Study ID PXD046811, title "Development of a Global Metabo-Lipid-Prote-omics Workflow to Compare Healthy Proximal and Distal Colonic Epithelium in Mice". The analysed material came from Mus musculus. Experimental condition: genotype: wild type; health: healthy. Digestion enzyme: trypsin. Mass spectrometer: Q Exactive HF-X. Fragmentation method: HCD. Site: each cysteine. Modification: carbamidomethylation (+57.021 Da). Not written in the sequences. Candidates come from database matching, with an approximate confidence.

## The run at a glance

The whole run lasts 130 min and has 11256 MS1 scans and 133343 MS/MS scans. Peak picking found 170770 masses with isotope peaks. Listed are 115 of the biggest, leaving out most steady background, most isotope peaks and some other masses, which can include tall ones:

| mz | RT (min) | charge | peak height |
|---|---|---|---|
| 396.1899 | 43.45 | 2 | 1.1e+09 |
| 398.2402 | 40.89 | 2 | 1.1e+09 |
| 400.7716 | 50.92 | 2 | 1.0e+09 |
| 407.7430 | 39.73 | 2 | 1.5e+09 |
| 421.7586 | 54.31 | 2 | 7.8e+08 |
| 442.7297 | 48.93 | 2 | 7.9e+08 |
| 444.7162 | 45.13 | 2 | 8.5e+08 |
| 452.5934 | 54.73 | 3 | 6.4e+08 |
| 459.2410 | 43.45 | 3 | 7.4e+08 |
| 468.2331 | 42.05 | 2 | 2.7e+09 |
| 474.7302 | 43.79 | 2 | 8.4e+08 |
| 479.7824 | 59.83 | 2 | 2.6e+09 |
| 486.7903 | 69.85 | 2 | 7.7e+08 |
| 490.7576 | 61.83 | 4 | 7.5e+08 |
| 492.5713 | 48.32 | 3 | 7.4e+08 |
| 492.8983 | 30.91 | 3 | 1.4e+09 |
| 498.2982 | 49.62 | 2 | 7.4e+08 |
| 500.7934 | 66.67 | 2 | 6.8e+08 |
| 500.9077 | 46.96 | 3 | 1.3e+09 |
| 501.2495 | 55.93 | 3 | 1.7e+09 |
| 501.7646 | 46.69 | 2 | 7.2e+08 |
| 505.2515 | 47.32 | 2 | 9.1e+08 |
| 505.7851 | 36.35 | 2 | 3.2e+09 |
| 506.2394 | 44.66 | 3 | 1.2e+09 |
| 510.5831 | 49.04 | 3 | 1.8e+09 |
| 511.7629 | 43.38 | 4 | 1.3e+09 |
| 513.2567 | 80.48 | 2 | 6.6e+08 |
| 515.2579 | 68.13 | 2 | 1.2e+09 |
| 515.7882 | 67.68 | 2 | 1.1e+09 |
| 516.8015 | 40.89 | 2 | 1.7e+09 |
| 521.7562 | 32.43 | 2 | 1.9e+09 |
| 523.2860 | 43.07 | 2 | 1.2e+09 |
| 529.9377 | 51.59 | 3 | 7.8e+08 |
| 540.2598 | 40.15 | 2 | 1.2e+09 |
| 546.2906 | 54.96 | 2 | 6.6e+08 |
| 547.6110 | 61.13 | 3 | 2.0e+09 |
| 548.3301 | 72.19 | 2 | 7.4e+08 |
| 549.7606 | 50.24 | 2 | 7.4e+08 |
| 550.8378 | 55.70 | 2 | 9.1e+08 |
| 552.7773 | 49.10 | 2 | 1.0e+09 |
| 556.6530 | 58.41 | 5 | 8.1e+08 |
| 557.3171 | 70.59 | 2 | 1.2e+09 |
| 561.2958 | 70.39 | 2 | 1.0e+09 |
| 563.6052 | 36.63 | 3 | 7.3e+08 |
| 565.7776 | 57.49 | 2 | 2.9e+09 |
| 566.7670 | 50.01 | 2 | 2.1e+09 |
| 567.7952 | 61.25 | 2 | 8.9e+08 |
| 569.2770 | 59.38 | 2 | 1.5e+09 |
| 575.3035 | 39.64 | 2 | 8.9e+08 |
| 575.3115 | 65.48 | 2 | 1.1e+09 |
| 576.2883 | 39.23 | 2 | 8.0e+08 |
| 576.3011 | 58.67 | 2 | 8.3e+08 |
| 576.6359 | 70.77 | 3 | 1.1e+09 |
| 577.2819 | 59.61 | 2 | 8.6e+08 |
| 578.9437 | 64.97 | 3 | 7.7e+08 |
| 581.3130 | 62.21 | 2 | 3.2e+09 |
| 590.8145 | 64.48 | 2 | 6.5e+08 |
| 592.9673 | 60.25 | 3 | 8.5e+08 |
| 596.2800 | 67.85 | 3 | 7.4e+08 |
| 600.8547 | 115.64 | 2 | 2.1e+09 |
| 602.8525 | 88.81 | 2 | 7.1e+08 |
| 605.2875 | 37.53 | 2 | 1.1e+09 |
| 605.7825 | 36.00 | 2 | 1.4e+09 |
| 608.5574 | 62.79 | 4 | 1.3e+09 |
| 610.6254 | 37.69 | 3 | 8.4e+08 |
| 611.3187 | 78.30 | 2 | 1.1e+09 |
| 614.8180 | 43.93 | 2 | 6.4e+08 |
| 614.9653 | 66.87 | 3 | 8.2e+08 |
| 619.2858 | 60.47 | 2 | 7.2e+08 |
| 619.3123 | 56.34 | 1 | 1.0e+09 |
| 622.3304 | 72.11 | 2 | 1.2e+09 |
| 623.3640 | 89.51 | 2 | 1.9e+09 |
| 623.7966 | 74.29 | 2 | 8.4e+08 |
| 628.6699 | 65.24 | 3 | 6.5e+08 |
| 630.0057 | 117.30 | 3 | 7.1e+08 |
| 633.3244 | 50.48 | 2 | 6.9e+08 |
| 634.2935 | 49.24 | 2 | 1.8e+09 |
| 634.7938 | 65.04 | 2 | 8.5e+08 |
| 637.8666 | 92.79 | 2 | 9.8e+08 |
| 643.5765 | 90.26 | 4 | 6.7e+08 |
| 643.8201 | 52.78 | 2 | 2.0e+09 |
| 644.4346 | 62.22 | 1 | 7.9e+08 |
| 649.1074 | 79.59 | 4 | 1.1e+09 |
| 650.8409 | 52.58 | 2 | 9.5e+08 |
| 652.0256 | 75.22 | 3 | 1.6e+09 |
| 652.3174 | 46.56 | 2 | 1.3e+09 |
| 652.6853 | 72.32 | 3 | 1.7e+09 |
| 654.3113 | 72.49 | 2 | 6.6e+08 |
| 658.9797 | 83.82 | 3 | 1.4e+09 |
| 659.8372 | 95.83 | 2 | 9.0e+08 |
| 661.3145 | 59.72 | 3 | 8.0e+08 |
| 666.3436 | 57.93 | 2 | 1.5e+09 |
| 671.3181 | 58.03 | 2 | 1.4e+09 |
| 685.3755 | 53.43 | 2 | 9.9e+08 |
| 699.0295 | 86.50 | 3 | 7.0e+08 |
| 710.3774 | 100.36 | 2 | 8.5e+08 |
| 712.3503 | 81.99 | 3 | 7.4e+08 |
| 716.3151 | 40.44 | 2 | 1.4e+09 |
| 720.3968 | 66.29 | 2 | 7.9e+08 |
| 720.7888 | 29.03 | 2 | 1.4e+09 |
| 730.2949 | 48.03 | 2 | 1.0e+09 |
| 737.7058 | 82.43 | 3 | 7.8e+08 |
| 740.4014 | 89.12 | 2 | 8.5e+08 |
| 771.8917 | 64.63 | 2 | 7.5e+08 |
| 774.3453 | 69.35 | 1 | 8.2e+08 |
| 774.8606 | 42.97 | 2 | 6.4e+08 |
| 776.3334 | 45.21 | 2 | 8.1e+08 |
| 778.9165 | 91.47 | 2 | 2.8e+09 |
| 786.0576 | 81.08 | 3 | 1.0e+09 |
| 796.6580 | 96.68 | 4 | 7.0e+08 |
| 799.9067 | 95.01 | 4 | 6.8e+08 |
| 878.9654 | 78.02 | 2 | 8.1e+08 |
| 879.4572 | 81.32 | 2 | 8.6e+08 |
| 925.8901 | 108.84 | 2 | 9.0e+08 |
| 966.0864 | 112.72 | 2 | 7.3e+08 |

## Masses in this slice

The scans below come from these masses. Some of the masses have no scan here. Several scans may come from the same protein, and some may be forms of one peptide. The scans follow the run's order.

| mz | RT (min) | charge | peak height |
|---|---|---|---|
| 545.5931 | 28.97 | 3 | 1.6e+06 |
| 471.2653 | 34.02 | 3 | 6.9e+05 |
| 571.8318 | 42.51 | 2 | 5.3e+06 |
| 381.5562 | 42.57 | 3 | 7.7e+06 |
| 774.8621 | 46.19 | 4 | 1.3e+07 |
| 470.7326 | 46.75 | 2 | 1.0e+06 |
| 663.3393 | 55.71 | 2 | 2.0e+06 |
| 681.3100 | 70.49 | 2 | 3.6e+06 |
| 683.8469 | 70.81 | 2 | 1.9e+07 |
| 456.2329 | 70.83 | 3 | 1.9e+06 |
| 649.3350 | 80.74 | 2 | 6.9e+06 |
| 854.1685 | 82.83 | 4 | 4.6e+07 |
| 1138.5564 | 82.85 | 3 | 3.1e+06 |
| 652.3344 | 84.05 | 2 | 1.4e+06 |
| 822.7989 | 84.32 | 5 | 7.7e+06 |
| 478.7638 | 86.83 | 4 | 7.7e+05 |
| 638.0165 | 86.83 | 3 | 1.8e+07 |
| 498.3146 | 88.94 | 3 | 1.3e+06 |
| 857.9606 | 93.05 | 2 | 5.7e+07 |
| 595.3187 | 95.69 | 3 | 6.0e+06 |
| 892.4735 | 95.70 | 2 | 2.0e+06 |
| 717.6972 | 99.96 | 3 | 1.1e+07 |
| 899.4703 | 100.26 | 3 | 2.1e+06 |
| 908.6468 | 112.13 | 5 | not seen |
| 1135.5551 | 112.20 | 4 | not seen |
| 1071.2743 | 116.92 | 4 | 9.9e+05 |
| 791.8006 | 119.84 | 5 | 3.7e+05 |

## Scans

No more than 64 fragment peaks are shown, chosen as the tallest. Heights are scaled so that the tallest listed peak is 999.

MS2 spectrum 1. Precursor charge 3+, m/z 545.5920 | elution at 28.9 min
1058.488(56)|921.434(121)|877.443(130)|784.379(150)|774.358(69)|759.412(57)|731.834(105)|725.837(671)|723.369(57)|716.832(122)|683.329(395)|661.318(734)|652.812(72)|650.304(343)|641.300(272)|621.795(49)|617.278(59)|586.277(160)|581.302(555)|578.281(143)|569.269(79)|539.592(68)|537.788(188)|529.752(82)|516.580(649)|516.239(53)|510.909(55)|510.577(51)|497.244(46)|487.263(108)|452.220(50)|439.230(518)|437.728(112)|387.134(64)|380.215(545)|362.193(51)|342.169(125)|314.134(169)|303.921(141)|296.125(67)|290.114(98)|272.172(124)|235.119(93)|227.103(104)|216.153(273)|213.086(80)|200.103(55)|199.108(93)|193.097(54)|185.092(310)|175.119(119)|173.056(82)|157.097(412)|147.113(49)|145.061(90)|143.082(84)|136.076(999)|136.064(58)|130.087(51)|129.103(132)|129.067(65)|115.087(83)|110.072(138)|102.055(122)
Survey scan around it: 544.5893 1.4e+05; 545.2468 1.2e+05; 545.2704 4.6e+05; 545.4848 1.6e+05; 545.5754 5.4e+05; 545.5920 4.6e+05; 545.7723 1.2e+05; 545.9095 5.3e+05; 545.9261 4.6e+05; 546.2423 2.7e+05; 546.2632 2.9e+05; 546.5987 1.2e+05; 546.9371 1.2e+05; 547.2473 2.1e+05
Best match: SPECSTVDGGSQVRR 99%
Source protein: Protein phosphatase 1 regulatory subunit 12C (Ppp1r12c, Q3UMT1)
Marked peaks: 102.06 -> E immonium; 157.10 -> a2; 175.12 -> y1; 185.09 -> b2; 296.13 -> b3-H2O; 314.13 -> b3; 380.22 -> y7(2+); 387.13 -> internal PEC; 437.73 -> y8(2+); 487.26 -> y9(2+); 516.58 -> y14(3+); 537.79 -> y10(2+); 539.59 -> precursor-H2O(3+); 581.30 -> y11(2+); 661.32 -> y12(2+); 716.83 -> y13-H2O(2+); 725.84 -> y13(2+); 774.36 -> y14(2+)

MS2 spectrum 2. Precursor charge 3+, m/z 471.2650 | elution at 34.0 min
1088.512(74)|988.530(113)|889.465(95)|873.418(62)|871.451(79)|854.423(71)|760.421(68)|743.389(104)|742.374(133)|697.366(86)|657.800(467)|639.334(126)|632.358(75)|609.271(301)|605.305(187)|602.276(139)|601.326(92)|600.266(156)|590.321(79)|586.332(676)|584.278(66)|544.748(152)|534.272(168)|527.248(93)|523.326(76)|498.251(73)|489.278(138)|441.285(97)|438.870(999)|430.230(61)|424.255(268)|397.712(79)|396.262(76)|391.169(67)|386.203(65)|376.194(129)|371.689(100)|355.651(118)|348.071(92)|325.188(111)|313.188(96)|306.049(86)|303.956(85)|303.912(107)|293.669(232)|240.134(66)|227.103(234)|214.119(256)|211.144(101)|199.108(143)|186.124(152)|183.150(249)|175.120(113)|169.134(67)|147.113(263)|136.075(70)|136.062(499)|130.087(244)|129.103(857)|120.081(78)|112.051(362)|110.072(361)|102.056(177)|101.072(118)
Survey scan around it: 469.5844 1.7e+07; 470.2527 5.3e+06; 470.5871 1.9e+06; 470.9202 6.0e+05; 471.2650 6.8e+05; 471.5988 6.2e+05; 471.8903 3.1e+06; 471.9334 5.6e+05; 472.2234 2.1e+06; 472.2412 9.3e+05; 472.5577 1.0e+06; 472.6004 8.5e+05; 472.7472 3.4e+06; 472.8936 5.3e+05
Best match: no peptide assigned

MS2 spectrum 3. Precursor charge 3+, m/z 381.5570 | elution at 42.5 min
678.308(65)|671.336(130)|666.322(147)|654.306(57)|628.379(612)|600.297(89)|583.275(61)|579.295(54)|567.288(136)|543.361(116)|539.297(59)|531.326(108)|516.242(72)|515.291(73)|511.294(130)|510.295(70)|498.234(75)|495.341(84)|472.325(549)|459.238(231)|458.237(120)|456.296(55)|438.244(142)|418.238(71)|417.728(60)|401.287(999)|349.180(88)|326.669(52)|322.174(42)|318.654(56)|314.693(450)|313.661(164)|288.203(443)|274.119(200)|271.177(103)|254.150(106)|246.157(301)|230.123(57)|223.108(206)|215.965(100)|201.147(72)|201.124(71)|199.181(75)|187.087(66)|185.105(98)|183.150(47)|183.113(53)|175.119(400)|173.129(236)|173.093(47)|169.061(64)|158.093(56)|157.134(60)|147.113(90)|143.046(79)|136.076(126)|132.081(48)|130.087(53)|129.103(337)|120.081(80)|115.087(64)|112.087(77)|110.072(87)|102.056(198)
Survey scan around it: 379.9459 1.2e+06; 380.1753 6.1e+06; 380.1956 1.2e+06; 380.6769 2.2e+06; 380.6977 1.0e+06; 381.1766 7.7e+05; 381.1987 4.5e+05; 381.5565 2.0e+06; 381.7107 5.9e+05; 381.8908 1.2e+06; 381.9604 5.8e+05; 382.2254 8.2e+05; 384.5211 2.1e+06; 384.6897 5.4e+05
Best match: LKDENAALIR 99%
Source protein: Protein phosphatase 1 regulatory subunit 12C (Ppp1r12c, Q3UMT1)
Marked peaks: 102.06 -> E immonium; 112.09 -> R-NH3 immonium; 158.09 -> y1-NH3; 175.12 -> y1; 201.15 -> y3(2+); 271.18 -> y2-NH3; 288.20 -> y2; 401.29 -> y3; 472.33 -> y4; 515.29 -> y9(2+); 543.36 -> y5; 583.28 -> b5-NH3; 600.30 -> b5; 654.31 -> b6-NH3; 671.34 -> b6

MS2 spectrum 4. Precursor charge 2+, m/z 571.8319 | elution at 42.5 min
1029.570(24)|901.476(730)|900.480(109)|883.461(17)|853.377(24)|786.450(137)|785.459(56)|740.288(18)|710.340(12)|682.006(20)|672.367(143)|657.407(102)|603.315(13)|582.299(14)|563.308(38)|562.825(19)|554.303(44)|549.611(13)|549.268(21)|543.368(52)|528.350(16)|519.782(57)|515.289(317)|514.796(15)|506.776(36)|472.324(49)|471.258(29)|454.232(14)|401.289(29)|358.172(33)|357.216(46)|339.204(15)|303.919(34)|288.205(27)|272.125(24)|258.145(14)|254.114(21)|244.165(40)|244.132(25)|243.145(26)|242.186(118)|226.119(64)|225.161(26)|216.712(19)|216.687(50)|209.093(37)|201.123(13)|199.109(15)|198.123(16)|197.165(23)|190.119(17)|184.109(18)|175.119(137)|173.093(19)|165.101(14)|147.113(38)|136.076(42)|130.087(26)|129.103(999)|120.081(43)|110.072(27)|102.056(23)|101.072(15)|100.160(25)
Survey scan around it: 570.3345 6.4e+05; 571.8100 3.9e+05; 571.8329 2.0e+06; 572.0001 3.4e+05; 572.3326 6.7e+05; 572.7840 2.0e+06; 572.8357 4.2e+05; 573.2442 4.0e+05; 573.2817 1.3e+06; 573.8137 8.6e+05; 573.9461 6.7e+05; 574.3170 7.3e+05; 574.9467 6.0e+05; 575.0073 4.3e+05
Same neutral mass as scan 3, in a different charge state and at about the same time. The peaks in common include scan 3's y1, y2, y3, y4, y5 and y9(2+).
Best match: LKDENAALIR 99%
Source protein: Protein phosphatase 1 regulatory subunit 12C (Ppp1r12c, Q3UMT1)
Marked peaks: 102.06 -> E immonium; 175.12 -> y1; 225.16 -> b2-NH3; 242.19 -> b2; 244.13 -> internal KD; 288.21 -> y2; 339.20 -> b3-H2O; 357.22 -> b3; 401.29 -> y3; 472.32 -> y4; 506.78 -> y9-NH3(2+); 515.29 -> y9(2+); 543.37 -> y5; 562.83 -> precursor-H2O(2+); 657.41 -> y6; 786.45 -> y7; 883.46 -> y8-H2O; 901.48 -> y8; 1029.57 -> y9
Likely co-fragmented peptide: NKDLPESALR, 2+, precursor 571.81. Ions: 243.15 -> b2; 358.17 -> b3; 471.26 -> b4; 672.37 -> y6; 785.46 -> y7; 900.48 -> y8

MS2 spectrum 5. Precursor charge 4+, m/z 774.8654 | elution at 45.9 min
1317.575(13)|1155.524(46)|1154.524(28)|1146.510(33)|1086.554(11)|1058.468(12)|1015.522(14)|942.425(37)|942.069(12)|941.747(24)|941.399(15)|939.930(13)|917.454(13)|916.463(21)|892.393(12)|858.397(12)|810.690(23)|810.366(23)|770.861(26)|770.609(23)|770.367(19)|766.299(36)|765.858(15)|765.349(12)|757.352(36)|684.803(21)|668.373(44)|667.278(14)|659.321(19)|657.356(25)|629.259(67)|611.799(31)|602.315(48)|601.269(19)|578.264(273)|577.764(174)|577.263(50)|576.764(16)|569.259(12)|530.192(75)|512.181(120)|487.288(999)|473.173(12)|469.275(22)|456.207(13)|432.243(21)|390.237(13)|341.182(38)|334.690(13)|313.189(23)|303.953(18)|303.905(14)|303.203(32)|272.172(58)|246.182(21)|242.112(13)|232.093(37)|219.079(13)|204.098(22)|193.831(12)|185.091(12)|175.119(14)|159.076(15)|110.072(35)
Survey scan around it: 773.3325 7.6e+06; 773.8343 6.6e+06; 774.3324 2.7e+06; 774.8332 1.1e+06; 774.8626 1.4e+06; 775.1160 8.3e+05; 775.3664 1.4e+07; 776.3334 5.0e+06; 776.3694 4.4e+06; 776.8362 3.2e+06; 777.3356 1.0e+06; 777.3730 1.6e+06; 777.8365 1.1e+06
Best match: ERRPGGAGGPPIGDEDEGGEASAEHPAVEPR 60%; or something else 40%
Source protein: Protein phosphatase 1 regulatory subunit 12C (Ppp1r12c, Q3UMT1), if the peptide is right
Marked peaks: 110.07 -> H immonium; 175.12 -> y1; 272.17 -> y2; 334.69 -> y6(2+); 668.37 -> y6; 770.37 -> precursor-H2O(4+); 770.61 -> precursor-NH3(4+); 770.86 -> precursor-NH3(4+) isotope; 810.37 -> b25(3+); 916.46 -> y8-H2O; 942.43 -> b29(3+); 1146.51 -> b24(2+)

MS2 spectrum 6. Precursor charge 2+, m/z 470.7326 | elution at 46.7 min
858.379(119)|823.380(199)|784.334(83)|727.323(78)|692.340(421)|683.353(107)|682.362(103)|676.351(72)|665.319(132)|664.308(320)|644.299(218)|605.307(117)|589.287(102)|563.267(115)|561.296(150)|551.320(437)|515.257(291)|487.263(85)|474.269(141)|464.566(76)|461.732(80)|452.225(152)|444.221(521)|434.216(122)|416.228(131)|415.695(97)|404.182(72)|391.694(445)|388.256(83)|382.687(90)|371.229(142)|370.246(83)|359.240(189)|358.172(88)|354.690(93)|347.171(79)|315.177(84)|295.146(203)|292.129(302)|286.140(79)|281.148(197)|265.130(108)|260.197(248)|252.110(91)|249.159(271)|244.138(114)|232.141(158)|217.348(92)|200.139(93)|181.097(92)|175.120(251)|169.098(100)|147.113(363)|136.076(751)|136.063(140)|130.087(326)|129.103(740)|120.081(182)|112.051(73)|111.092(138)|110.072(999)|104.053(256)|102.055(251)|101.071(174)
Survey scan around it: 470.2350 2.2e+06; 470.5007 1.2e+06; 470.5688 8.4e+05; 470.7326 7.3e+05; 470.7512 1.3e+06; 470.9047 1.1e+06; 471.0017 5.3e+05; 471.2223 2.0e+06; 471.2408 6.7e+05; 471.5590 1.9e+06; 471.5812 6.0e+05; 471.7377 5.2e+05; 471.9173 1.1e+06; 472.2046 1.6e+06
Best match: YLTMEAGR 75%; or SRAEGYEK with an M+1 precursor 5%; or something else 20%
More than one sequence is compatible with the scan.
Source protein: Leucine-rich repeat and calponin homology domain-containing protein 4 (Lrch4, Q921G6), if the peptide is right
Marked peaks, assuming the first: 102.06 -> E immonium; 104.05 -> M immonium; 136.08 -> Y immonium; 175.12 -> y1; 232.14 -> y2; 249.16 -> a2; 461.73 -> precursor-H2O(2+); 563.27 -> y5; 664.31 -> y6

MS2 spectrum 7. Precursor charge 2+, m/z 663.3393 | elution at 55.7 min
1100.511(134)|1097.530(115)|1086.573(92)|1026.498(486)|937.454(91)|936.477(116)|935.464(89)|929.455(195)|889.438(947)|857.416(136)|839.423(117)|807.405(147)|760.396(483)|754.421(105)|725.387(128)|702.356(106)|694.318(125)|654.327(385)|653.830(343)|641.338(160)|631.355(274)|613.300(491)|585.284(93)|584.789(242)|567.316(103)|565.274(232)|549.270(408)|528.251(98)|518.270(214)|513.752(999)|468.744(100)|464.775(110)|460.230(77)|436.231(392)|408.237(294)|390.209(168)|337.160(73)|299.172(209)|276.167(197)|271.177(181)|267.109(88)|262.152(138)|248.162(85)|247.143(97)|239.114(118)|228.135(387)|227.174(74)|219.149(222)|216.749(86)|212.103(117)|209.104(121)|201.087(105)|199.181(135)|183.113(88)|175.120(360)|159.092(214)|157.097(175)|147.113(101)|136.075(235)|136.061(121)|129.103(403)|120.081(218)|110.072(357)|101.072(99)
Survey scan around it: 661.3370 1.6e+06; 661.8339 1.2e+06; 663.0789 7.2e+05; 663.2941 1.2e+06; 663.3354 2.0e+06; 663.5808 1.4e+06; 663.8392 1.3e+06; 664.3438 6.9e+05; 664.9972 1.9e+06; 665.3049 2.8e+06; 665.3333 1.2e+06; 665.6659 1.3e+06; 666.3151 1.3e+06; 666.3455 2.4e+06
Best match: AEEELLLHDTR 85%; or something else 15%
Source protein: Protein phosphatase 1 regulatory subunit 12C (Ppp1r12c, Q3UMT1)
Marked peaks: 110.07 -> H immonium; 175.12 -> y1; 201.09 -> b2; 276.17 -> y2; 528.25 -> y4; 641.34 -> y5; 654.33 -> precursor-H2O(2+); 754.42 -> y6
Likely co-fragmented peptide: FVEDTKKGVHAEEGWPNSAYGVTK, 4+, precursor 663.08. Ions: 147.11 -> y1; 247.14 -> b2; 248.16 -> y2; 567.32 -> y5; 725.39 -> y7; 839.42 -> y8; 936.48 -> y9

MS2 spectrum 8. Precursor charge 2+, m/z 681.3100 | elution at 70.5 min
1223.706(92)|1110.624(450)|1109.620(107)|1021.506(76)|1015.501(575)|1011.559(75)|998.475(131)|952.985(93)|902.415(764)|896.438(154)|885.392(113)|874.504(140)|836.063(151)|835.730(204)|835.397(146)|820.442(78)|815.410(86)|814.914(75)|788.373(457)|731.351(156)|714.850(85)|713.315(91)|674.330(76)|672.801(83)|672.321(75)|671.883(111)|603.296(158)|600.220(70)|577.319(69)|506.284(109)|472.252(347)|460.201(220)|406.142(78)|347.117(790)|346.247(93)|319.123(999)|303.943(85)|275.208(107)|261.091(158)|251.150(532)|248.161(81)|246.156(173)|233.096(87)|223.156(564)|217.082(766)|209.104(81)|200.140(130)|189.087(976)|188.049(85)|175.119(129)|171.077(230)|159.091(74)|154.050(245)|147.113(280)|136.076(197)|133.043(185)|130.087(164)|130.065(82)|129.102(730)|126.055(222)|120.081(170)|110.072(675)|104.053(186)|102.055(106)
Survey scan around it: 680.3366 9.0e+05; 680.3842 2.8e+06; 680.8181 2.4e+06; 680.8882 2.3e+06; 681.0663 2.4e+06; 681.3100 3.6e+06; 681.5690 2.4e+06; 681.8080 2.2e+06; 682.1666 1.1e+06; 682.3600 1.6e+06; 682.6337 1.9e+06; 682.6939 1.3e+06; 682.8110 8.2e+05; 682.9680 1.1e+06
Best match: CWLNGGAMPEAR 99%
Source protein: Protein phosphatase 1 regulatory subunit 12C (Ppp1r12c, Q3UMT1)
Marked peaks: 102.06 -> E immonium; 104.05 -> M immonium; 133.04 -> a1; 159.09 -> W immonium; 175.12 -> y1; 246.16 -> y2; 319.12 -> a2; 347.12 -> b2; 460.20 -> b3; 472.25 -> y4; 603.30 -> y5; 672.80 -> precursor-NH3(2+); 674.33 -> y6; 731.35 -> y7; 788.37 -> y8; 885.39 -> y9-NH3; 902.42 -> y9; 998.48 -> y10-NH3; 1015.50 -> y10

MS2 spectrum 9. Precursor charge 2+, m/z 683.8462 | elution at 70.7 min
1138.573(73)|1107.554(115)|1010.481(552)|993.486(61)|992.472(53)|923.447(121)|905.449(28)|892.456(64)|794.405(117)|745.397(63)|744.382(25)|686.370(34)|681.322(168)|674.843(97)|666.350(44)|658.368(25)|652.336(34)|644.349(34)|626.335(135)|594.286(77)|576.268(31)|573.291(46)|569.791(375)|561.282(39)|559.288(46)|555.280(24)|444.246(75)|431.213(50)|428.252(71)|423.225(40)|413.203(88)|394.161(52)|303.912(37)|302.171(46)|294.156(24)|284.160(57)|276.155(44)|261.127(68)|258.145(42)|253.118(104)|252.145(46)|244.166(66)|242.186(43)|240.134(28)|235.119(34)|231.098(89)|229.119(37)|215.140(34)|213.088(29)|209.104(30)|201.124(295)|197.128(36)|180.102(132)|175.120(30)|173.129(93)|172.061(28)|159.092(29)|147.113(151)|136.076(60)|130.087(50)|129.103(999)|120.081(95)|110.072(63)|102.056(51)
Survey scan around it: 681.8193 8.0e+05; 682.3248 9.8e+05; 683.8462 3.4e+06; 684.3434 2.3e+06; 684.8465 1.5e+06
Best match: DLKSELSGNFEK 99%
Source protein: Annexin A11 (Anxa11, P97384)
Marked peaks: 102.06 -> E immonium; 120.08 -> F immonium; 129.10 -> y1-H2O; 130.09 -> y1-NH3; 147.11 -> y1; 201.12 -> a2; 229.12 -> b2; 242.19 -> internal LK; 258.15 -> y2-H2O; 276.16 -> y2; 423.23 -> y3; 444.25 -> b4; 555.28 -> b5-H2O; 561.28 -> y10-NH3(2+); 569.79 -> y10(2+); 573.29 -> b5; 594.29 -> y5; 626.34 -> y11(2+); 674.84 -> precursor-H2O(2+); 681.32 -> y6; 686.37 -> b6; 794.41 -> y7; 923.45 -> y8; 992.47 -> y9-H2O; 1010.48 -> y9; 1138.57 -> y10
Likely co-fragmented peptide: IM(+15.99)NTFSVMPSPK, 2+, precursor 684.34. Ions: 244.17 -> y2; 261.13 -> b2; 428.25 -> y4; 559.29 -> y5; 745.40 -> y7; 892.46 -> y8; 1107.55 -> y10

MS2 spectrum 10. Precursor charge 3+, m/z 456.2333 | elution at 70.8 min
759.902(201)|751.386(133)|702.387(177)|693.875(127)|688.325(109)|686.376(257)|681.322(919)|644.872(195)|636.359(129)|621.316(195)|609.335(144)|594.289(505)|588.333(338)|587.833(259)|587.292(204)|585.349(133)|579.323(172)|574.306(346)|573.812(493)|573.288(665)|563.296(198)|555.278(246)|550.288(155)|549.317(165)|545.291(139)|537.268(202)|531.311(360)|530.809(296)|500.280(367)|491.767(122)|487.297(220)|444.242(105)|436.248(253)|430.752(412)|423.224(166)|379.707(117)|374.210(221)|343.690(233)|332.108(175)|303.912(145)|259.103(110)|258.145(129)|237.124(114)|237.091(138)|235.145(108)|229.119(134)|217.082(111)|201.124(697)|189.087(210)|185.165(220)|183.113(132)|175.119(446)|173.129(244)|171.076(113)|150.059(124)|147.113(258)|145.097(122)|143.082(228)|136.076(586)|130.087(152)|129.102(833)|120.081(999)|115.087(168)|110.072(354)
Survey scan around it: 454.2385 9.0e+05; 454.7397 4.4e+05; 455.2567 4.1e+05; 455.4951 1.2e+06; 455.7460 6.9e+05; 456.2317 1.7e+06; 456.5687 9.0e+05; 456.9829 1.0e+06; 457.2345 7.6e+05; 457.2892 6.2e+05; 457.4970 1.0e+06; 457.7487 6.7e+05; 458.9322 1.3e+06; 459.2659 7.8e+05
Same neutral mass as scan 9, at another charge and at about the same time. Shared peaks include scan 9's b2, b4, b5, b6, y1, y3, y5 and y6.
Best match: DLKSELSGNFEK 99%
Source protein: Annexin A11 (Anxa11, P97384)
Marked peaks: 120.08 -> F immonium; 129.10 -> y1-H2O; 130.09 -> y1-NH3; 147.11 -> y1; 201.12 -> a2; 229.12 -> b2; 258.15 -> y2-H2O; 259.10 -> internal SGN; 343.69 -> b6(2+); 423.22 -> y3; 444.24 -> b4; 537.27 -> y4; 545.29 -> a5; 555.28 -> b5-H2O; 573.29 -> b5; 594.29 -> y5; 681.32 -> y6; 686.38 -> b6

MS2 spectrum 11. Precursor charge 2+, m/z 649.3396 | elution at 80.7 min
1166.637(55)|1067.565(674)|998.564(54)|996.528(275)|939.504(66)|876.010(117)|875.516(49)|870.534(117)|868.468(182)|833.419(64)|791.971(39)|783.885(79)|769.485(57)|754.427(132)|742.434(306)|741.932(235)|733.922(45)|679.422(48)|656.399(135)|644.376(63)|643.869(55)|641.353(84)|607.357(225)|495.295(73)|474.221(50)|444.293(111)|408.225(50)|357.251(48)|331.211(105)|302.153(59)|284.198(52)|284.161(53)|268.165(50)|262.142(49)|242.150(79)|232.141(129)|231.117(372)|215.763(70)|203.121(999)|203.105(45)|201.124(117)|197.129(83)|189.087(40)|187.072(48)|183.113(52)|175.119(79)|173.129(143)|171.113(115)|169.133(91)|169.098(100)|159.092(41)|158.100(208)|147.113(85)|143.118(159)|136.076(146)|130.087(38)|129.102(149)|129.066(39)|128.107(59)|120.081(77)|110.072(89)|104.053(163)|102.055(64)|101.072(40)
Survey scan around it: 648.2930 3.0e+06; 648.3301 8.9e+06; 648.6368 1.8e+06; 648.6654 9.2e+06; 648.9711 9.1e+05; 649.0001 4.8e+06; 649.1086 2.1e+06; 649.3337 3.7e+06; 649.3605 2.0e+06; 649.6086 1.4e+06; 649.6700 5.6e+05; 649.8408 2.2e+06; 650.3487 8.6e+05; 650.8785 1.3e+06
Best match: MVAGANFYIVGR 99%
Source protein: Bifunctional 3'-phosphoadenosine 5'-phosphosulfate synthase 1 (Papss1, Q60967)
Marked peaks: 101.07 -> internal AG-CO; 104.05 -> M immonium; 120.08 -> F immonium; 129.07 -> internal AG; 136.08 -> Y immonium; 143.12 -> internal VA-CO; 171.11 -> internal VA; 175.12 -> y1; 203.12 -> a2; 231.12 -> b2; 232.14 -> y2; 302.15 -> b3; 331.21 -> y3; 444.29 -> y4; 607.36 -> y5; 754.43 -> y6; 868.47 -> y7; 939.50 -> y8; 996.53 -> y9; 1067.57 -> y10; 1166.64 -> y11

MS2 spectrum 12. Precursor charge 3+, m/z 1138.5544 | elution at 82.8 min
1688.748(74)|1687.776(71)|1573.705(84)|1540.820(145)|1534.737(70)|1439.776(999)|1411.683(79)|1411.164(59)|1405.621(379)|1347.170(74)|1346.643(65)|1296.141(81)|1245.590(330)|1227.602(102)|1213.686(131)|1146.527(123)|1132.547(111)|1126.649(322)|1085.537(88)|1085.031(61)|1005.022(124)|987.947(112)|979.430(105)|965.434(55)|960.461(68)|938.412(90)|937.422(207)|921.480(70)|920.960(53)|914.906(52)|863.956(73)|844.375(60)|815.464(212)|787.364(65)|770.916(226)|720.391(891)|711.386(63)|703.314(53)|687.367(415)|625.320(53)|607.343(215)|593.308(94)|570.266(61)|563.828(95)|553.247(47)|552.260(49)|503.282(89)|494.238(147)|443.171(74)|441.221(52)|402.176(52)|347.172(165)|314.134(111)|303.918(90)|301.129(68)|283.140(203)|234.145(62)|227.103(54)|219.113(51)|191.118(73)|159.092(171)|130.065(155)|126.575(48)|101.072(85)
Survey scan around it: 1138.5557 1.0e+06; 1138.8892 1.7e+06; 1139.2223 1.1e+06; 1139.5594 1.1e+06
Best match: AFQFVETHGEVCPANWTPESPTIKPSPTASK 99%
Source protein: Thioredoxin-dependent peroxide reductase, mitochondrial (Prdx3, P20108)
Marked peaks: 101.07 -> Q immonium; 159.09 -> W immonium; 191.12 -> a2; 219.11 -> b2; 227.10 -> internal PE; 234.15 -> y2; 283.14 -> internal PAN; 301.13 -> internal NW; 314.13 -> internal PES; 347.17 -> b3; 402.18 -> internal NWT; 443.17 -> internal CPAN; 494.24 -> b4; 503.28 -> y5; 563.83 -> y11(2+); 570.27 -> internal PANWT; 593.31 -> b5; 607.34 -> y12(2+); 625.32 -> internal PESPTI; 687.37 -> y7; 703.31 -> b12(2+); 711.39 -> y14-H2O(2+); 720.39 -> y14(2+); 770.92 -> y15(2+); 787.36 -> b14(2+); 815.46 -> y8; 844.38 -> b15(2+); 863.96 -> y16(2+); 937.42 -> b16(2+); 960.46 -> b8; 979.43 -> b17-NH3(2+); 987.95 -> b17(2+); 1005.02 -> y19(2+); 1085.03 -> y20(2+); 1085.54 -> y20(2+) isotope; 1126.65 -> y11; 1132.55 -> precursor-H2O(3+); 1146.53 -> b10; 1213.69 -> y12; 1227.60 -> y23(2+); 1245.59 -> b11; 1296.14 -> y24(2+); 1346.64 -> y25(2+); 1405.62 -> b12; 1411.16 -> y26(2+); 1439.78 -> y14; 1540.82 -> y15; 1573.71 -> b14

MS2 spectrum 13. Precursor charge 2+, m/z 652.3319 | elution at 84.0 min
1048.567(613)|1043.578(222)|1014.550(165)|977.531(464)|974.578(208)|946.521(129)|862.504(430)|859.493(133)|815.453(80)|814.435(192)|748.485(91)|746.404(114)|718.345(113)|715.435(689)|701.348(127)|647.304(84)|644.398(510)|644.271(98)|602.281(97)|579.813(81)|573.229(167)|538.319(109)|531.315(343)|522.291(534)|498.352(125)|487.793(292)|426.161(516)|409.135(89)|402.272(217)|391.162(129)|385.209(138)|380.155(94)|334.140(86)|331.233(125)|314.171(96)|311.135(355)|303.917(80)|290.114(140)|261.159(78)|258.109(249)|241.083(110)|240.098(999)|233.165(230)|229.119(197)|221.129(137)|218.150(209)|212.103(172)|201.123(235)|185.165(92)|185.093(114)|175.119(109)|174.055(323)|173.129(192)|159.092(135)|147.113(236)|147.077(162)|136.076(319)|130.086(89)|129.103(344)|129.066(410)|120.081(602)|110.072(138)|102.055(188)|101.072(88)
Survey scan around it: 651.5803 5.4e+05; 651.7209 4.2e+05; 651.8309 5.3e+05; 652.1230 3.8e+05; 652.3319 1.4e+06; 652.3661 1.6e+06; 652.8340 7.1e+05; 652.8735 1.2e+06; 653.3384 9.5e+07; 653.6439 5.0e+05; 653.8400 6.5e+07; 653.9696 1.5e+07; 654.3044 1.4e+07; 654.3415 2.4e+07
Best match: AW(+31.99)TVLVEYYK 40%; or something else 60%
Source protein: Bifunctional 3'-phosphoadenosine 5'-phosphosulfate synthase 1 (Papss1, Q60967), if the peptide is right
Marked peaks: 102.06 -> E immonium; 129.10 -> y1-H2O; 130.09 -> y1-NH3; 136.08 -> Y immonium; 147.11 -> y1; 159.09 -> W immonium; 290.11 -> b2; 391.16 -> b3; 602.28 -> y4; 701.35 -> y5; 814.44 -> y6; 1014.55 -> y8

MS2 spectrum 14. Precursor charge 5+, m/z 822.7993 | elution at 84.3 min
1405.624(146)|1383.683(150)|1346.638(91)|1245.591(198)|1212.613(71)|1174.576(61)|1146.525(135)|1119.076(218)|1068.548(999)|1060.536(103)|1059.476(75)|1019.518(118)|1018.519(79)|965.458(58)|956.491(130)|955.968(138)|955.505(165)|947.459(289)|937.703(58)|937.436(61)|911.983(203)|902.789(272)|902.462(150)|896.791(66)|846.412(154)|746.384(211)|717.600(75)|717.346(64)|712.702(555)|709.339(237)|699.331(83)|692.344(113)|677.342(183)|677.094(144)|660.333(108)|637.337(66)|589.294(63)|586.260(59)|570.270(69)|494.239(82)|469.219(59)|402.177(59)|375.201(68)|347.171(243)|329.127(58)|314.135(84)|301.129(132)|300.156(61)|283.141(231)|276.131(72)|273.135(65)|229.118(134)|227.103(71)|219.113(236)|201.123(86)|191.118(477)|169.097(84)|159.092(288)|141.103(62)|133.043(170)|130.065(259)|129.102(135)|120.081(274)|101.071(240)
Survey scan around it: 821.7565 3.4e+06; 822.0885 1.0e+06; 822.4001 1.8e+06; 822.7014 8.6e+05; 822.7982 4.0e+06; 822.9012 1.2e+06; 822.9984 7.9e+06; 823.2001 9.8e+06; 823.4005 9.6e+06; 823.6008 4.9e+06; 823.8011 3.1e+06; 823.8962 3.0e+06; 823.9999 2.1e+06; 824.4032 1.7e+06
Compared with scan 12, the neutral mass is about 696.32 Da heavier. Shared peaks include scan 12's b2, b3, b4, b10, b11 and b12. Shifted by that mass, divided by the ion's charge: that scan's y7 to 1383.68 (y12 here), y11(2+) to 911.98 (y16(2+) here), y12(2+) to 955.51 (y17(2+) here), y14(2+) to 1068.55 (y19(2+) here), y15(2+) to 1119.08 (y20(2+) here).
Best match: AFQFVETHGEVCPANWTPESPTIKPSPTASKEYFEK 90%
Source protein: Thioredoxin-dependent peroxide reductase, mitochondrial (Prdx3, P20108)
Marked peaks: 101.07 -> Q immonium; 120.08 -> F immonium; 129.10 -> y1-H2O; 133.04 -> C(cam) immonium; 141.10 -> internal PA-CO; 159.09 -> W immonium; 169.10 -> internal PA; 191.12 -> a2; 201.12 -> internal VE-CO; 219.11 -> b2; 227.10 -> internal PE; 229.12 -> internal VE; 273.14 -> internal NW-CO; 283.14 -> internal PAN; 301.13 -> internal NW; 314.14 -> internal PES; 329.13 -> internal CPA; 347.17 -> b3; 375.20 -> internal QFV; 402.18 -> internal NWT; 469.22 -> internal PANW; 494.24 -> b4; 570.27 -> internal PANWT; 637.34 -> y17(3+); 692.34 -> y12(2+); 712.70 -> y19(3+); 746.38 -> y20(3+); 902.46 -> y24(3+); 902.79 -> y24(3+) isotope; 911.98 -> y16(2+); 955.51 -> y17(2+); 1068.55 -> y19(2+); 1119.08 -> y20(2+); 1146.53 -> b10; 1245.59 -> b11; 1383.68 -> y12; 1405.62 -> b12

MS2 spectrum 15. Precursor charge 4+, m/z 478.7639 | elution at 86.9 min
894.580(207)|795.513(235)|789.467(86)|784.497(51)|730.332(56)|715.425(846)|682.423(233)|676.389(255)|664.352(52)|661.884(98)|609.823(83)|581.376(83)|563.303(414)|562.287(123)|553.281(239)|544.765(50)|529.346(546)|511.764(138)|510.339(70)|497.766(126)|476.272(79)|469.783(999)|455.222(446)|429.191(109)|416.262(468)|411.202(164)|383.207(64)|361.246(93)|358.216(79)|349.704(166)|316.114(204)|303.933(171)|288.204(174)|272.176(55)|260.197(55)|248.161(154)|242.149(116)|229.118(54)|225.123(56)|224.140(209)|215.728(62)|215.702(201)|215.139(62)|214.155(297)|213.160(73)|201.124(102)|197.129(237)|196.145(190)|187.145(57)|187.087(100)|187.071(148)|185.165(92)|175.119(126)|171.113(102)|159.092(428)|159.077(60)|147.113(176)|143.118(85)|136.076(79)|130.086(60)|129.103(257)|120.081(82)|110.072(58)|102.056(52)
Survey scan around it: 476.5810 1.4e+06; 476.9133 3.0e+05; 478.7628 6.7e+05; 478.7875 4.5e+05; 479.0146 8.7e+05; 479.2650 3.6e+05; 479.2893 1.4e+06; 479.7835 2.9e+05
Best match: KNGGLGHMNITLLSDITK 99%
Source protein: Thioredoxin-dependent peroxide reductase, mitochondrial (Prdx3, P20108)
Marked peaks: 110.07 -> H immonium; 129.10 -> y1-H2O; 130.09 -> y1-NH3; 147.11 -> y1; 248.16 -> y2; 272.18 -> a3; 361.25 -> y3; 455.22 -> b9(2+); 476.27 -> y4; 511.76 -> b10(2+); 553.28 -> b11-H2O(2+); 562.29 -> b11(2+); 563.30 -> y5; 609.82 -> b12-H2O(2+); 664.35 -> b7; 676.39 -> y6; 789.47 -> y7
Likely co-fragmented peptide: IGEEIVITAHILK, 3+, precursor 479.29. Ions: 171.11 -> b2; 260.20 -> y2; 510.34 -> y4; 581.38 -> y5; 682.42 -> y6; 795.51 -> y7; 894.58 -> y8

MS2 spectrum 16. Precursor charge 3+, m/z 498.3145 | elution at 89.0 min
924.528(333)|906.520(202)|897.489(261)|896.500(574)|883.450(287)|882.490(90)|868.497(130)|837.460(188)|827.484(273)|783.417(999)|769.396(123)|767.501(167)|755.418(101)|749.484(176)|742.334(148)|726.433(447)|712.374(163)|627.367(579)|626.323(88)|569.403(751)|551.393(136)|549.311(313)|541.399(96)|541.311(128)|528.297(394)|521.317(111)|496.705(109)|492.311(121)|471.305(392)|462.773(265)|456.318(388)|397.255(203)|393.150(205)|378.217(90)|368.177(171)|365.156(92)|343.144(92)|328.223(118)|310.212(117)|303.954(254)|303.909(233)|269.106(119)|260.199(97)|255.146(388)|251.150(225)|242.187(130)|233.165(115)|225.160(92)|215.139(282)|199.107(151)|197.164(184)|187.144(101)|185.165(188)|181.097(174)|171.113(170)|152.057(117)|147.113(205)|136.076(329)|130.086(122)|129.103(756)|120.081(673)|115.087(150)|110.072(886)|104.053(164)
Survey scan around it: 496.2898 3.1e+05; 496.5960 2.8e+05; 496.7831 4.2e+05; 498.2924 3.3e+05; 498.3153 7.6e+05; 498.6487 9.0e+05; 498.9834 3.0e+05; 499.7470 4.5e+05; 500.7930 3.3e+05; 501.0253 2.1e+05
Best match: KLTLLPTVVMHLK 99%
Source protein: Protein IWS1 homolog (Iws1, Q8C1D8)
Marked peaks: 104.05 -> M immonium; 110.07 -> H immonium; 129.10 -> y1-H2O; 130.09 -> y1-NH3; 147.11 -> y1; 225.16 -> b2-NH3; 242.19 -> b2; 260.20 -> y2; 310.21 -> internal LTL-H2O; 328.22 -> internal LTL; 368.18 -> internal VMH; 397.26 -> y3; 456.32 -> b4; 462.77 -> y8(2+); 492.31 -> precursor-H2O(3+); 528.30 -> y4; 551.39 -> b5-H2O; 569.40 -> b5; 627.37 -> y5; 726.43 -> y6; 749.48 -> b7-H2O; 767.50 -> b7; 827.48 -> y7; 906.52 -> y8-H2O; 924.53 -> y8

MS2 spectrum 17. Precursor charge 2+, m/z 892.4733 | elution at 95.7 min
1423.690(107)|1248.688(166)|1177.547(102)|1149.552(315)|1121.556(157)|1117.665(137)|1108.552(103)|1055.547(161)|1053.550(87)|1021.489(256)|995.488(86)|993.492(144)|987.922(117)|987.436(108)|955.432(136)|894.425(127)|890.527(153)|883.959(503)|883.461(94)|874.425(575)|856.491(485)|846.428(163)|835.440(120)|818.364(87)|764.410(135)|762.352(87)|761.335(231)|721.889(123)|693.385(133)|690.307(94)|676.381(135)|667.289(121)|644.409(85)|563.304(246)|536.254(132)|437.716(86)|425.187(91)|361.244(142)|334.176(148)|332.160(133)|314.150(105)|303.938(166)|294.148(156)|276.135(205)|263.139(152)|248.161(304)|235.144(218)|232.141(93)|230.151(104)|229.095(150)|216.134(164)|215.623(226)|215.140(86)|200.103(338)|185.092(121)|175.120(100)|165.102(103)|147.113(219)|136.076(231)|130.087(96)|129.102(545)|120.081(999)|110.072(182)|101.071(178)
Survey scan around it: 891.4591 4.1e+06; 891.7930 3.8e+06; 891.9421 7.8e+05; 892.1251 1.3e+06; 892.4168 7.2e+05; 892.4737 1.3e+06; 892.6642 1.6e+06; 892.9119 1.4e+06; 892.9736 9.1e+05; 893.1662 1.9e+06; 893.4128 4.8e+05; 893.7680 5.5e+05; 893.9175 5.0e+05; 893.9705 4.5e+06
Relative to scan 15, the neutral mass is about 128.09 Da lighter. Shared peaks include that scan's y1, y2, y3, y5 and y6. Shifted by that mass: scan 15's b7 to 536.25 (b6 here).
Best match: NGGLGHMNITLLSDITK 99%
Source protein: Thioredoxin-dependent peroxide reductase, mitochondrial (Prdx3, P20108)
Marked peaks: 110.07 -> H immonium; 129.10 -> y1-H2O; 130.09 -> y1-NH3; 147.11 -> y1; 229.10 -> b3; 230.15 -> y2-H2O; 248.16 -> y2; 361.24 -> y3; 536.25 -> b6; 563.30 -> y5; 667.29 -> b7; 676.38 -> y6; 693.39 -> y12(2+); 721.89 -> y13(2+); 835.44 -> y16(2+); 883.46 -> precursor-H2O(2+); 883.96 -> precursor-NH3(2+); 890.53 -> y8; 894.43 -> b9; 995.49 -> b10; 1108.55 -> b11; 1117.67 -> y10; 1248.69 -> y11; 1423.69 -> b14

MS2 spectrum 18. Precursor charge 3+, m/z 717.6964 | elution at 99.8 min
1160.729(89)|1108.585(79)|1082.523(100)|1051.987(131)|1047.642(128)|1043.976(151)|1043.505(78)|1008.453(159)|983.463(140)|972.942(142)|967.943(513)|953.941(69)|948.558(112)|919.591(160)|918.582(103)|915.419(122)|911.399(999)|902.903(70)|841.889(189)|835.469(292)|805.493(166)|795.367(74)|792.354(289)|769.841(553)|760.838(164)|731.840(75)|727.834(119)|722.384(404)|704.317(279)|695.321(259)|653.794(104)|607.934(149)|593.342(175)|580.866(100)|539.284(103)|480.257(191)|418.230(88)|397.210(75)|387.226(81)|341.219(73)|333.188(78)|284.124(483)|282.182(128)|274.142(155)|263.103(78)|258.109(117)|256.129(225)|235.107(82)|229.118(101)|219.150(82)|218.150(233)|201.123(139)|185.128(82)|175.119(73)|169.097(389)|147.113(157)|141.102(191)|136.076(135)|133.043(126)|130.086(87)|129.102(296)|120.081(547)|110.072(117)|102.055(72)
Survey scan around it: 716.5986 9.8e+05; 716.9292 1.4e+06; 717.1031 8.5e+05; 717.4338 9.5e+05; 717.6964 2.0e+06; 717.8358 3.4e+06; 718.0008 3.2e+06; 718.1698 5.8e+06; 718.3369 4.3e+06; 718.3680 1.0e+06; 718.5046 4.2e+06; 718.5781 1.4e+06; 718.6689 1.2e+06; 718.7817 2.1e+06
Best match: EAIKGAGTDEACLIEIFASR 90%
Source protein: Annexin A11 (Anxa11, P97384)
Marked peaks: 102.06 -> a1; 120.08 -> F immonium; 133.04 -> C(cam) immonium; 175.12 -> y1; 333.19 -> y3; 480.26 -> y4; 593.34 -> y5; 722.38 -> y6; 835.47 -> y7; 948.56 -> y8; 1043.51 -> b11; 1108.59 -> y9

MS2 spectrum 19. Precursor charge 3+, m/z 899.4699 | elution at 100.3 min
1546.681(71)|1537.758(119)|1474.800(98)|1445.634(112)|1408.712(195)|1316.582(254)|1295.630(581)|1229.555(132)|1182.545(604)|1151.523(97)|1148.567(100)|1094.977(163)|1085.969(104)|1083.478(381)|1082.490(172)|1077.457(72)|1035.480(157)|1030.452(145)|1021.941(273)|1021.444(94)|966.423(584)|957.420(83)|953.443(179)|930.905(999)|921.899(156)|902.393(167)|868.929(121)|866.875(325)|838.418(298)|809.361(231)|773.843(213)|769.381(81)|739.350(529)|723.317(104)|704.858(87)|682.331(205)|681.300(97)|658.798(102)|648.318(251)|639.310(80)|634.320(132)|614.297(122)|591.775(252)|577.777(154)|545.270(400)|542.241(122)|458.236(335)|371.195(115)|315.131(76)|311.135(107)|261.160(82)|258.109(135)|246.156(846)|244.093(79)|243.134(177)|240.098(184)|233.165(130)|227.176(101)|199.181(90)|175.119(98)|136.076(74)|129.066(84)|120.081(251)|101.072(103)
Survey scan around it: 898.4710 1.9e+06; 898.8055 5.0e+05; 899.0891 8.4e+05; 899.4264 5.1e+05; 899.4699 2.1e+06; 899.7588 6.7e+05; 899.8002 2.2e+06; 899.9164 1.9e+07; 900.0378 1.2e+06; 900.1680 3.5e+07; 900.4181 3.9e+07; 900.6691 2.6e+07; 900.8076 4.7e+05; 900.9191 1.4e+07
Best match: HLVTGQNANSTVPAVQNLLFLCGSR 55%; or something else 45%
Source protein: Glutamine amidotransferase-like class 1 domain-containing protein 1 (Gatd1, Q8BFQ8), if the peptide is right
Marked peaks: 101.07 -> Q immonium; 120.08 -> F immonium; 175.12 -> y1; 739.35 -> y6; 1474.80 -> y13
Likely co-fragmented peptide: FLSEHPGGEEVLLEQAGADATESFEDVGHSPDAR, 4+, precursor 899.91. Ions: 246.16 -> y2; 261.16 -> b2; 458.24 -> y4; 545.27 -> y5; 614.30 -> b5; 682.33 -> y6; 838.42 -> y8; 953.44 -> y9; 1082.49 -> y10; 1083.48 -> b10; 1182.55 -> b11; 1229.56 -> y11; 1295.63 -> b12; 1316.58 -> y12; 1408.71 -> b13; 1445.63 -> y13; 1537.76 -> b14; 1546.68 -> y14

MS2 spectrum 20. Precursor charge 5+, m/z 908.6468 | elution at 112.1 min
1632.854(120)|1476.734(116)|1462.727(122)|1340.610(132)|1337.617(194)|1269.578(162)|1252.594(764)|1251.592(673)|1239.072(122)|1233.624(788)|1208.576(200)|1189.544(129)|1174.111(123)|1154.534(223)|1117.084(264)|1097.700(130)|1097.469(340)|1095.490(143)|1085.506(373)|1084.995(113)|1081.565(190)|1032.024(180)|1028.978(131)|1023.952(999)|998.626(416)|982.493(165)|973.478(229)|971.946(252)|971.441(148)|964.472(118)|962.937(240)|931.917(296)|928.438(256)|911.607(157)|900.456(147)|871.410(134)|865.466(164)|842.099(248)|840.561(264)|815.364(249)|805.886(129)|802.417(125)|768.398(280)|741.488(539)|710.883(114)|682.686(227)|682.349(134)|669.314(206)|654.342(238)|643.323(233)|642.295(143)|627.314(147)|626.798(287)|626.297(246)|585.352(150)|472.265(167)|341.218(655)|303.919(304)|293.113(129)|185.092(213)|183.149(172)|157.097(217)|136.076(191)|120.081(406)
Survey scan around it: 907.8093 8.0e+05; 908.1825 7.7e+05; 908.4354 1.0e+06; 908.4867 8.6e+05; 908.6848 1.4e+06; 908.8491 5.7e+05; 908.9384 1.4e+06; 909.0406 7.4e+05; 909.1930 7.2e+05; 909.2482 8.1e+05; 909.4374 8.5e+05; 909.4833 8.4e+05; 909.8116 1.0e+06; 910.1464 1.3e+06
Best match: MKQHAAVLEEGILDPETTVVAIFPSPMMYAGPTEVQWHCR 90%
Source protein: Bifunctional 3'-phosphoadenosine 5'-phosphosulfate synthase 1 (Papss1, Q60967)
Marked peaks: 120.08 -> F immonium; 136.08 -> Y immonium; 626.30 -> y10-H2O(2+); 626.80 -> y10-H2O(2+) isotope; 654.34 -> b12(2+); 710.88 -> b13(2+); 768.40 -> b14(2+); 931.92 -> y15(2+); 973.48 -> b18-H2O(2+); 982.49 -> b18(2+); 1023.95 -> y17(2+); 1032.02 -> b19(2+); 1081.57 -> b20(2+); 1117.08 -> b21(2+); 1189.54 -> y20(2+); 1239.07 -> y21(2+); 1269.58 -> y10; 1340.61 -> y11; 1632.85 -> b15

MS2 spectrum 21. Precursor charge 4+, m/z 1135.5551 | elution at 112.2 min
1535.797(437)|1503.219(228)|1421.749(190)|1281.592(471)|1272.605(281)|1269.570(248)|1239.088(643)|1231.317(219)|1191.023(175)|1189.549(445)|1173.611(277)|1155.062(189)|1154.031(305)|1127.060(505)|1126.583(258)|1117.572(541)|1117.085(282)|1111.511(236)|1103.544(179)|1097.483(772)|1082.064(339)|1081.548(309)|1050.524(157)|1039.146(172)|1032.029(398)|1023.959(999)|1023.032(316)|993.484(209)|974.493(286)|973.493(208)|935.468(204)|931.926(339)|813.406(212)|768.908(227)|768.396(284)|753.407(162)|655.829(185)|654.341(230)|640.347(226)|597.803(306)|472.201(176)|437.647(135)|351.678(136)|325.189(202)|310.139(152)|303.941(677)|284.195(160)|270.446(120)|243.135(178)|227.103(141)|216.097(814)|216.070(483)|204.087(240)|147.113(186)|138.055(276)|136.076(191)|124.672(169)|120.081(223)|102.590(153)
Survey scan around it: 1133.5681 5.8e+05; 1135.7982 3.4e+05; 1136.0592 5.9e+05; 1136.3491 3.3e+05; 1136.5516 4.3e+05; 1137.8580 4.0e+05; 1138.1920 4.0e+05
The same neutral mass as scan 20, in a different charge state and at about the same time. The peaks in common include that scan's b19(2+), b20(2+), b21(2+), y10, y15(2+), y17(2+), y20(2+) and y21(2+).
Best match: MKQHAAVLEEGILDPETTVVAIFPSPMMYAGPTEVQWHCR 90%
Source protein: Bifunctional 3'-phosphoadenosine 5'-phosphosulfate synthase 1 (Papss1, Q60967)
Marked peaks: 120.08 -> F immonium; 136.08 -> Y immonium; 227.10 -> internal PE; 243.14 -> internal LE; 284.20 -> internal AVL; 472.20 -> y3; 597.80 -> b11(2+); 654.34 -> b12(2+); 768.40 -> b14(2+); 931.93 -> y15(2+); 973.49 -> b18-H2O(2+); 1023.03 -> b19-H2O(2+); 1023.96 -> y17(2+); 1032.03 -> b19(2+); 1081.55 -> b20(2+); 1097.48 -> y18(2+); 1117.09 -> b21(2+); 1154.03 -> y19(2+); 1173.61 -> b22(2+); 1189.55 -> y20(2+); 1239.09 -> y21(2+); 1269.57 -> y10; 1535.80 -> b14

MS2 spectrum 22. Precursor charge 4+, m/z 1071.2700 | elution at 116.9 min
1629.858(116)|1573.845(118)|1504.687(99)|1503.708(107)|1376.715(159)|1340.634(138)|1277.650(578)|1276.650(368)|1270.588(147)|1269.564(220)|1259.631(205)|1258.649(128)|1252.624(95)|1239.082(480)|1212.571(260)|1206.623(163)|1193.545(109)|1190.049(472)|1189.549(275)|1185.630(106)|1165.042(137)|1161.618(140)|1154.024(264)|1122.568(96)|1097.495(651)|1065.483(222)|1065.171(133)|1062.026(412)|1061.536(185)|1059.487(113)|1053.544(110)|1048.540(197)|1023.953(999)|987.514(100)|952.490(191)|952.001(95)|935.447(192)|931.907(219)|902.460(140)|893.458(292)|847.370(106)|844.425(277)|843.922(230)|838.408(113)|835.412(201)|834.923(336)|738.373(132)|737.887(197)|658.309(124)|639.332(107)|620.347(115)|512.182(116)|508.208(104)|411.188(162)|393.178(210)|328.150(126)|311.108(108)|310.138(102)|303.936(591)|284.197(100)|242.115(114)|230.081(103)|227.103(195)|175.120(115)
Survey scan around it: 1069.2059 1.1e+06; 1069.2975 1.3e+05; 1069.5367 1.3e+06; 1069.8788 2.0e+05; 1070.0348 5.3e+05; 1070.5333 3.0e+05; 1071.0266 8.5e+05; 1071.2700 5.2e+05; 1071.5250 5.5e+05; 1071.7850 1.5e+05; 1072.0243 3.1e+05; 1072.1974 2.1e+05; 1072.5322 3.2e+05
Best match: QHAAVLEEGILDPETTVVAIFPSPMMYAGPTEVQWHCR with an M+2 precursor 90%
Source protein: Bifunctional 3'-phosphoadenosine 5'-phosphosulfate synthase 1 (Papss1, Q60967)
Marked peaks: 175.12 -> y1; 227.10 -> internal PE; 284.20 -> internal AVL; 310.14 -> internal PET-H2O; 328.15 -> internal PET; 620.35 -> b6; 843.92 -> b16-H2O(2+); 844.43 -> b16-NH3(2+); 893.46 -> b17-H2O(2+); 902.46 -> b17(2+); 931.91 -> y15(2+); 935.45 -> b9; 952.00 -> b18(2+); 987.51 -> b19(2+); 1023.95 -> y17(2+); 1048.54 -> b10; 1097.50 -> y18(2+); 1154.02 -> y19(2+); 1161.62 -> b11; 1189.55 -> y20(2+); 1190.05 -> y20(2+) isotope; 1212.57 -> y9; 1239.08 -> y21(2+); 1258.65 -> b12-H2O; 1259.63 -> b12-NH3; 1269.56 -> y10; 1276.65 -> b12; 1277.65 -> b12 isotope; 1340.63 -> y11; 1503.71 -> y12

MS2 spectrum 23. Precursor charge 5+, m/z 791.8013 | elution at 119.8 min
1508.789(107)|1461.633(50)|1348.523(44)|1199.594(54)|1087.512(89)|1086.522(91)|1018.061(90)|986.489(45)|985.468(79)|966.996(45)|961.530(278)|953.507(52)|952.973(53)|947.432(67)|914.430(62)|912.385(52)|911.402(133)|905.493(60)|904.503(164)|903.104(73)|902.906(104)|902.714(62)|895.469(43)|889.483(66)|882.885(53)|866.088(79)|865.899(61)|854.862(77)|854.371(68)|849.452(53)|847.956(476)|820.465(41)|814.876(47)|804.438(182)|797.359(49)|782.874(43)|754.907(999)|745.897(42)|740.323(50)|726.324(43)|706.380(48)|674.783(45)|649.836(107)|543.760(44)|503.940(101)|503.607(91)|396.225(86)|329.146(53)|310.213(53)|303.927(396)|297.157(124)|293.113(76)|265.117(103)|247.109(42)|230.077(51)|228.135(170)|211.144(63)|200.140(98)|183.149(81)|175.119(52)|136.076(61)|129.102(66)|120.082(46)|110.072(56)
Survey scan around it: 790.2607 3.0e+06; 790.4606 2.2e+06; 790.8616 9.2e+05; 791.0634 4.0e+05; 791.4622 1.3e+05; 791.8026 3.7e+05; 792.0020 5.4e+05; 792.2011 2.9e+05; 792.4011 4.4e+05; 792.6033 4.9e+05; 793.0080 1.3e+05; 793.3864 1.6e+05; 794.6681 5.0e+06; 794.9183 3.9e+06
Best match: EYLQCLHFDCLLDGGVINLSVPIVLTATHEDKER 99%
Source protein: Bifunctional 3'-phosphoadenosine 5'-phosphosulfate synthase 1 (Papss1, Q60967)
Marked peaks: 110.07 -> H immonium; 120.08 -> F immonium; 136.08 -> Y immonium; 175.12 -> y1; 183.15 -> internal PI-CO; 200.14 -> internal IN-CO; 211.14 -> internal PI; 228.14 -> internal IN; 230.08 -> internal DGG; 265.12 -> a2; 293.11 -> b2; 310.21 -> internal VPI; 329.15 -> internal DGGV; 503.61 -> y13(3+); 503.94 -> y13(3+) isotope; 543.76 -> y9(2+); 649.84 -> y11(2+); 674.78 -> b10-H2O(2+); 706.38 -> y12(2+); 740.32 -> b11(2+); 745.90 -> y13-H2O(2+); 754.91 -> y13(2+); 804.44 -> y14(2+); 847.96 -> y15(2+); 854.37 -> b13(2+); 882.89 -> b14(2+); 904.50 -> y16(2+); 911.40 -> b15(2+); 914.43 -> y7; 961.53 -> y17(2+); 985.47 -> y8; 1018.06 -> y18(2+); 1086.52 -> y9; 1199.59 -> y10; 1348.52 -> b10-H2O; 1461.63 -> b11-H2O; 1508.79 -> y13

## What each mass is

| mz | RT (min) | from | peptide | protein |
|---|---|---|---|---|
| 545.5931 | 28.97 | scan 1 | SPECSTVDGGSQVRR | Ppp1r12c |
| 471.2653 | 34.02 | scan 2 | unknown | - |
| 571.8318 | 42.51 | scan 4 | LKDENAALIR | Ppp1r12c |
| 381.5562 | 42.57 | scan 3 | LKDENAALIR | Ppp1r12c |
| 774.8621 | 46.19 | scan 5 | ERRPGGAGGPPIGDEDEGGEASAEHPAVEPR (uncertain) | Ppp1r12c, if the peptide is right |
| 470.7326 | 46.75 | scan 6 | YLTMEAGR (uncertain) | Lrch4, if the peptide is right |
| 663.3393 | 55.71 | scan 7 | AEEELLLHDTR | Ppp1r12c |
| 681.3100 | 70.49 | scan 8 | CWLNGGAMPEAR | Ppp1r12c |
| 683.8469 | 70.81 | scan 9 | DLKSELSGNFEK | Anxa11 |
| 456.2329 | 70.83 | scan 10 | DLKSELSGNFEK | Anxa11 |
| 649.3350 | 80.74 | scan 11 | MVAGANFYIVGR | Papss1 |
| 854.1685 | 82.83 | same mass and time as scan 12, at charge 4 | AFQFVETHGEVCPANWTPESPTIKPSPTASK | Prdx3 |
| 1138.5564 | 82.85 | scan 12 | AFQFVETHGEVCPANWTPESPTIKPSPTASK | Prdx3 |
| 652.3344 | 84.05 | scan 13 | AW(+31.99)TVLVEYYK (only a guess) | Papss1, if the peptide is right |
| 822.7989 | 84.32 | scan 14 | AFQFVETHGEVCPANWTPESPTIKPSPTASKEYFEK | Prdx3 |
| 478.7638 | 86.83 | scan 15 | KNGGLGHMNITLLSDITK | Prdx3 |
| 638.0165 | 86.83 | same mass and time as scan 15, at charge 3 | KNGGLGHMNITLLSDITK | Prdx3 |
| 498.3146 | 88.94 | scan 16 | KLTLLPTVVMHLK | Iws1 |
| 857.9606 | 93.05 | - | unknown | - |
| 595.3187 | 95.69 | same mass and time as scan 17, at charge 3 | NGGLGHMNITLLSDITK | Prdx3 |
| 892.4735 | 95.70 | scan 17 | NGGLGHMNITLLSDITK | Prdx3 |
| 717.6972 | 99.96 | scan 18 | EAIKGAGTDEACLIEIFASR | Anxa11 |
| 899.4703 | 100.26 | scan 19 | HLVTGQNANSTVPAVQNLLFLCGSR (uncertain) | Gatd1, if the peptide is right |
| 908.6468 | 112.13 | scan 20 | MKQHAAVLEEGILDPETTVVAIFPSPMMYAGPTEVQWHCR | Papss1 |
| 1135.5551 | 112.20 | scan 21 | MKQHAAVLEEGILDPETTVVAIFPSPMMYAGPTEVQWHCR | Papss1 |
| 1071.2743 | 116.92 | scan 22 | QHAAVLEEGILDPETTVVAIFPSPMMYAGPTEVQWHCR with an M+2 precursor | Papss1 |
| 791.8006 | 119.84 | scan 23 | EYLQCLHFDCLLDGGVINLSVPIVLTATHEDKER | Papss1 |

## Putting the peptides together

- Scans 1, 3, 4, 7 and 8: 4 peptides of Protein phosphatase 1 regulatory subunit 12C (Ppp1r12c, Q3UMT1). These scans cover residues 204-226, 647-661 and 766-775 of its 782 residues. Scan 5 may belong here too.
- Scans 9, 10 and 18: 2 peptides of Annexin A11 (Anxa11, P97384). These scans cover residues 251-262 and 281-300 of its 503 residues.
- Scans 11, 20, 21, 22 and 23: 4 peptides of Bifunctional 3'-phosphoadenosine 5'-phosphosulfate synthase 1 (Papss1, Q60967). These scans cover residues 286-319, 469-508 and 511-522 of its 624 residues. Scan 13 may belong here too.
- Scans 12, 14, 15 and 17: 4 peptides of Thioredoxin-dependent peroxide reductase, mitochondrial (Prdx3, P20108). These scans cover residues 150-167 and 219-254 of its 257 residues.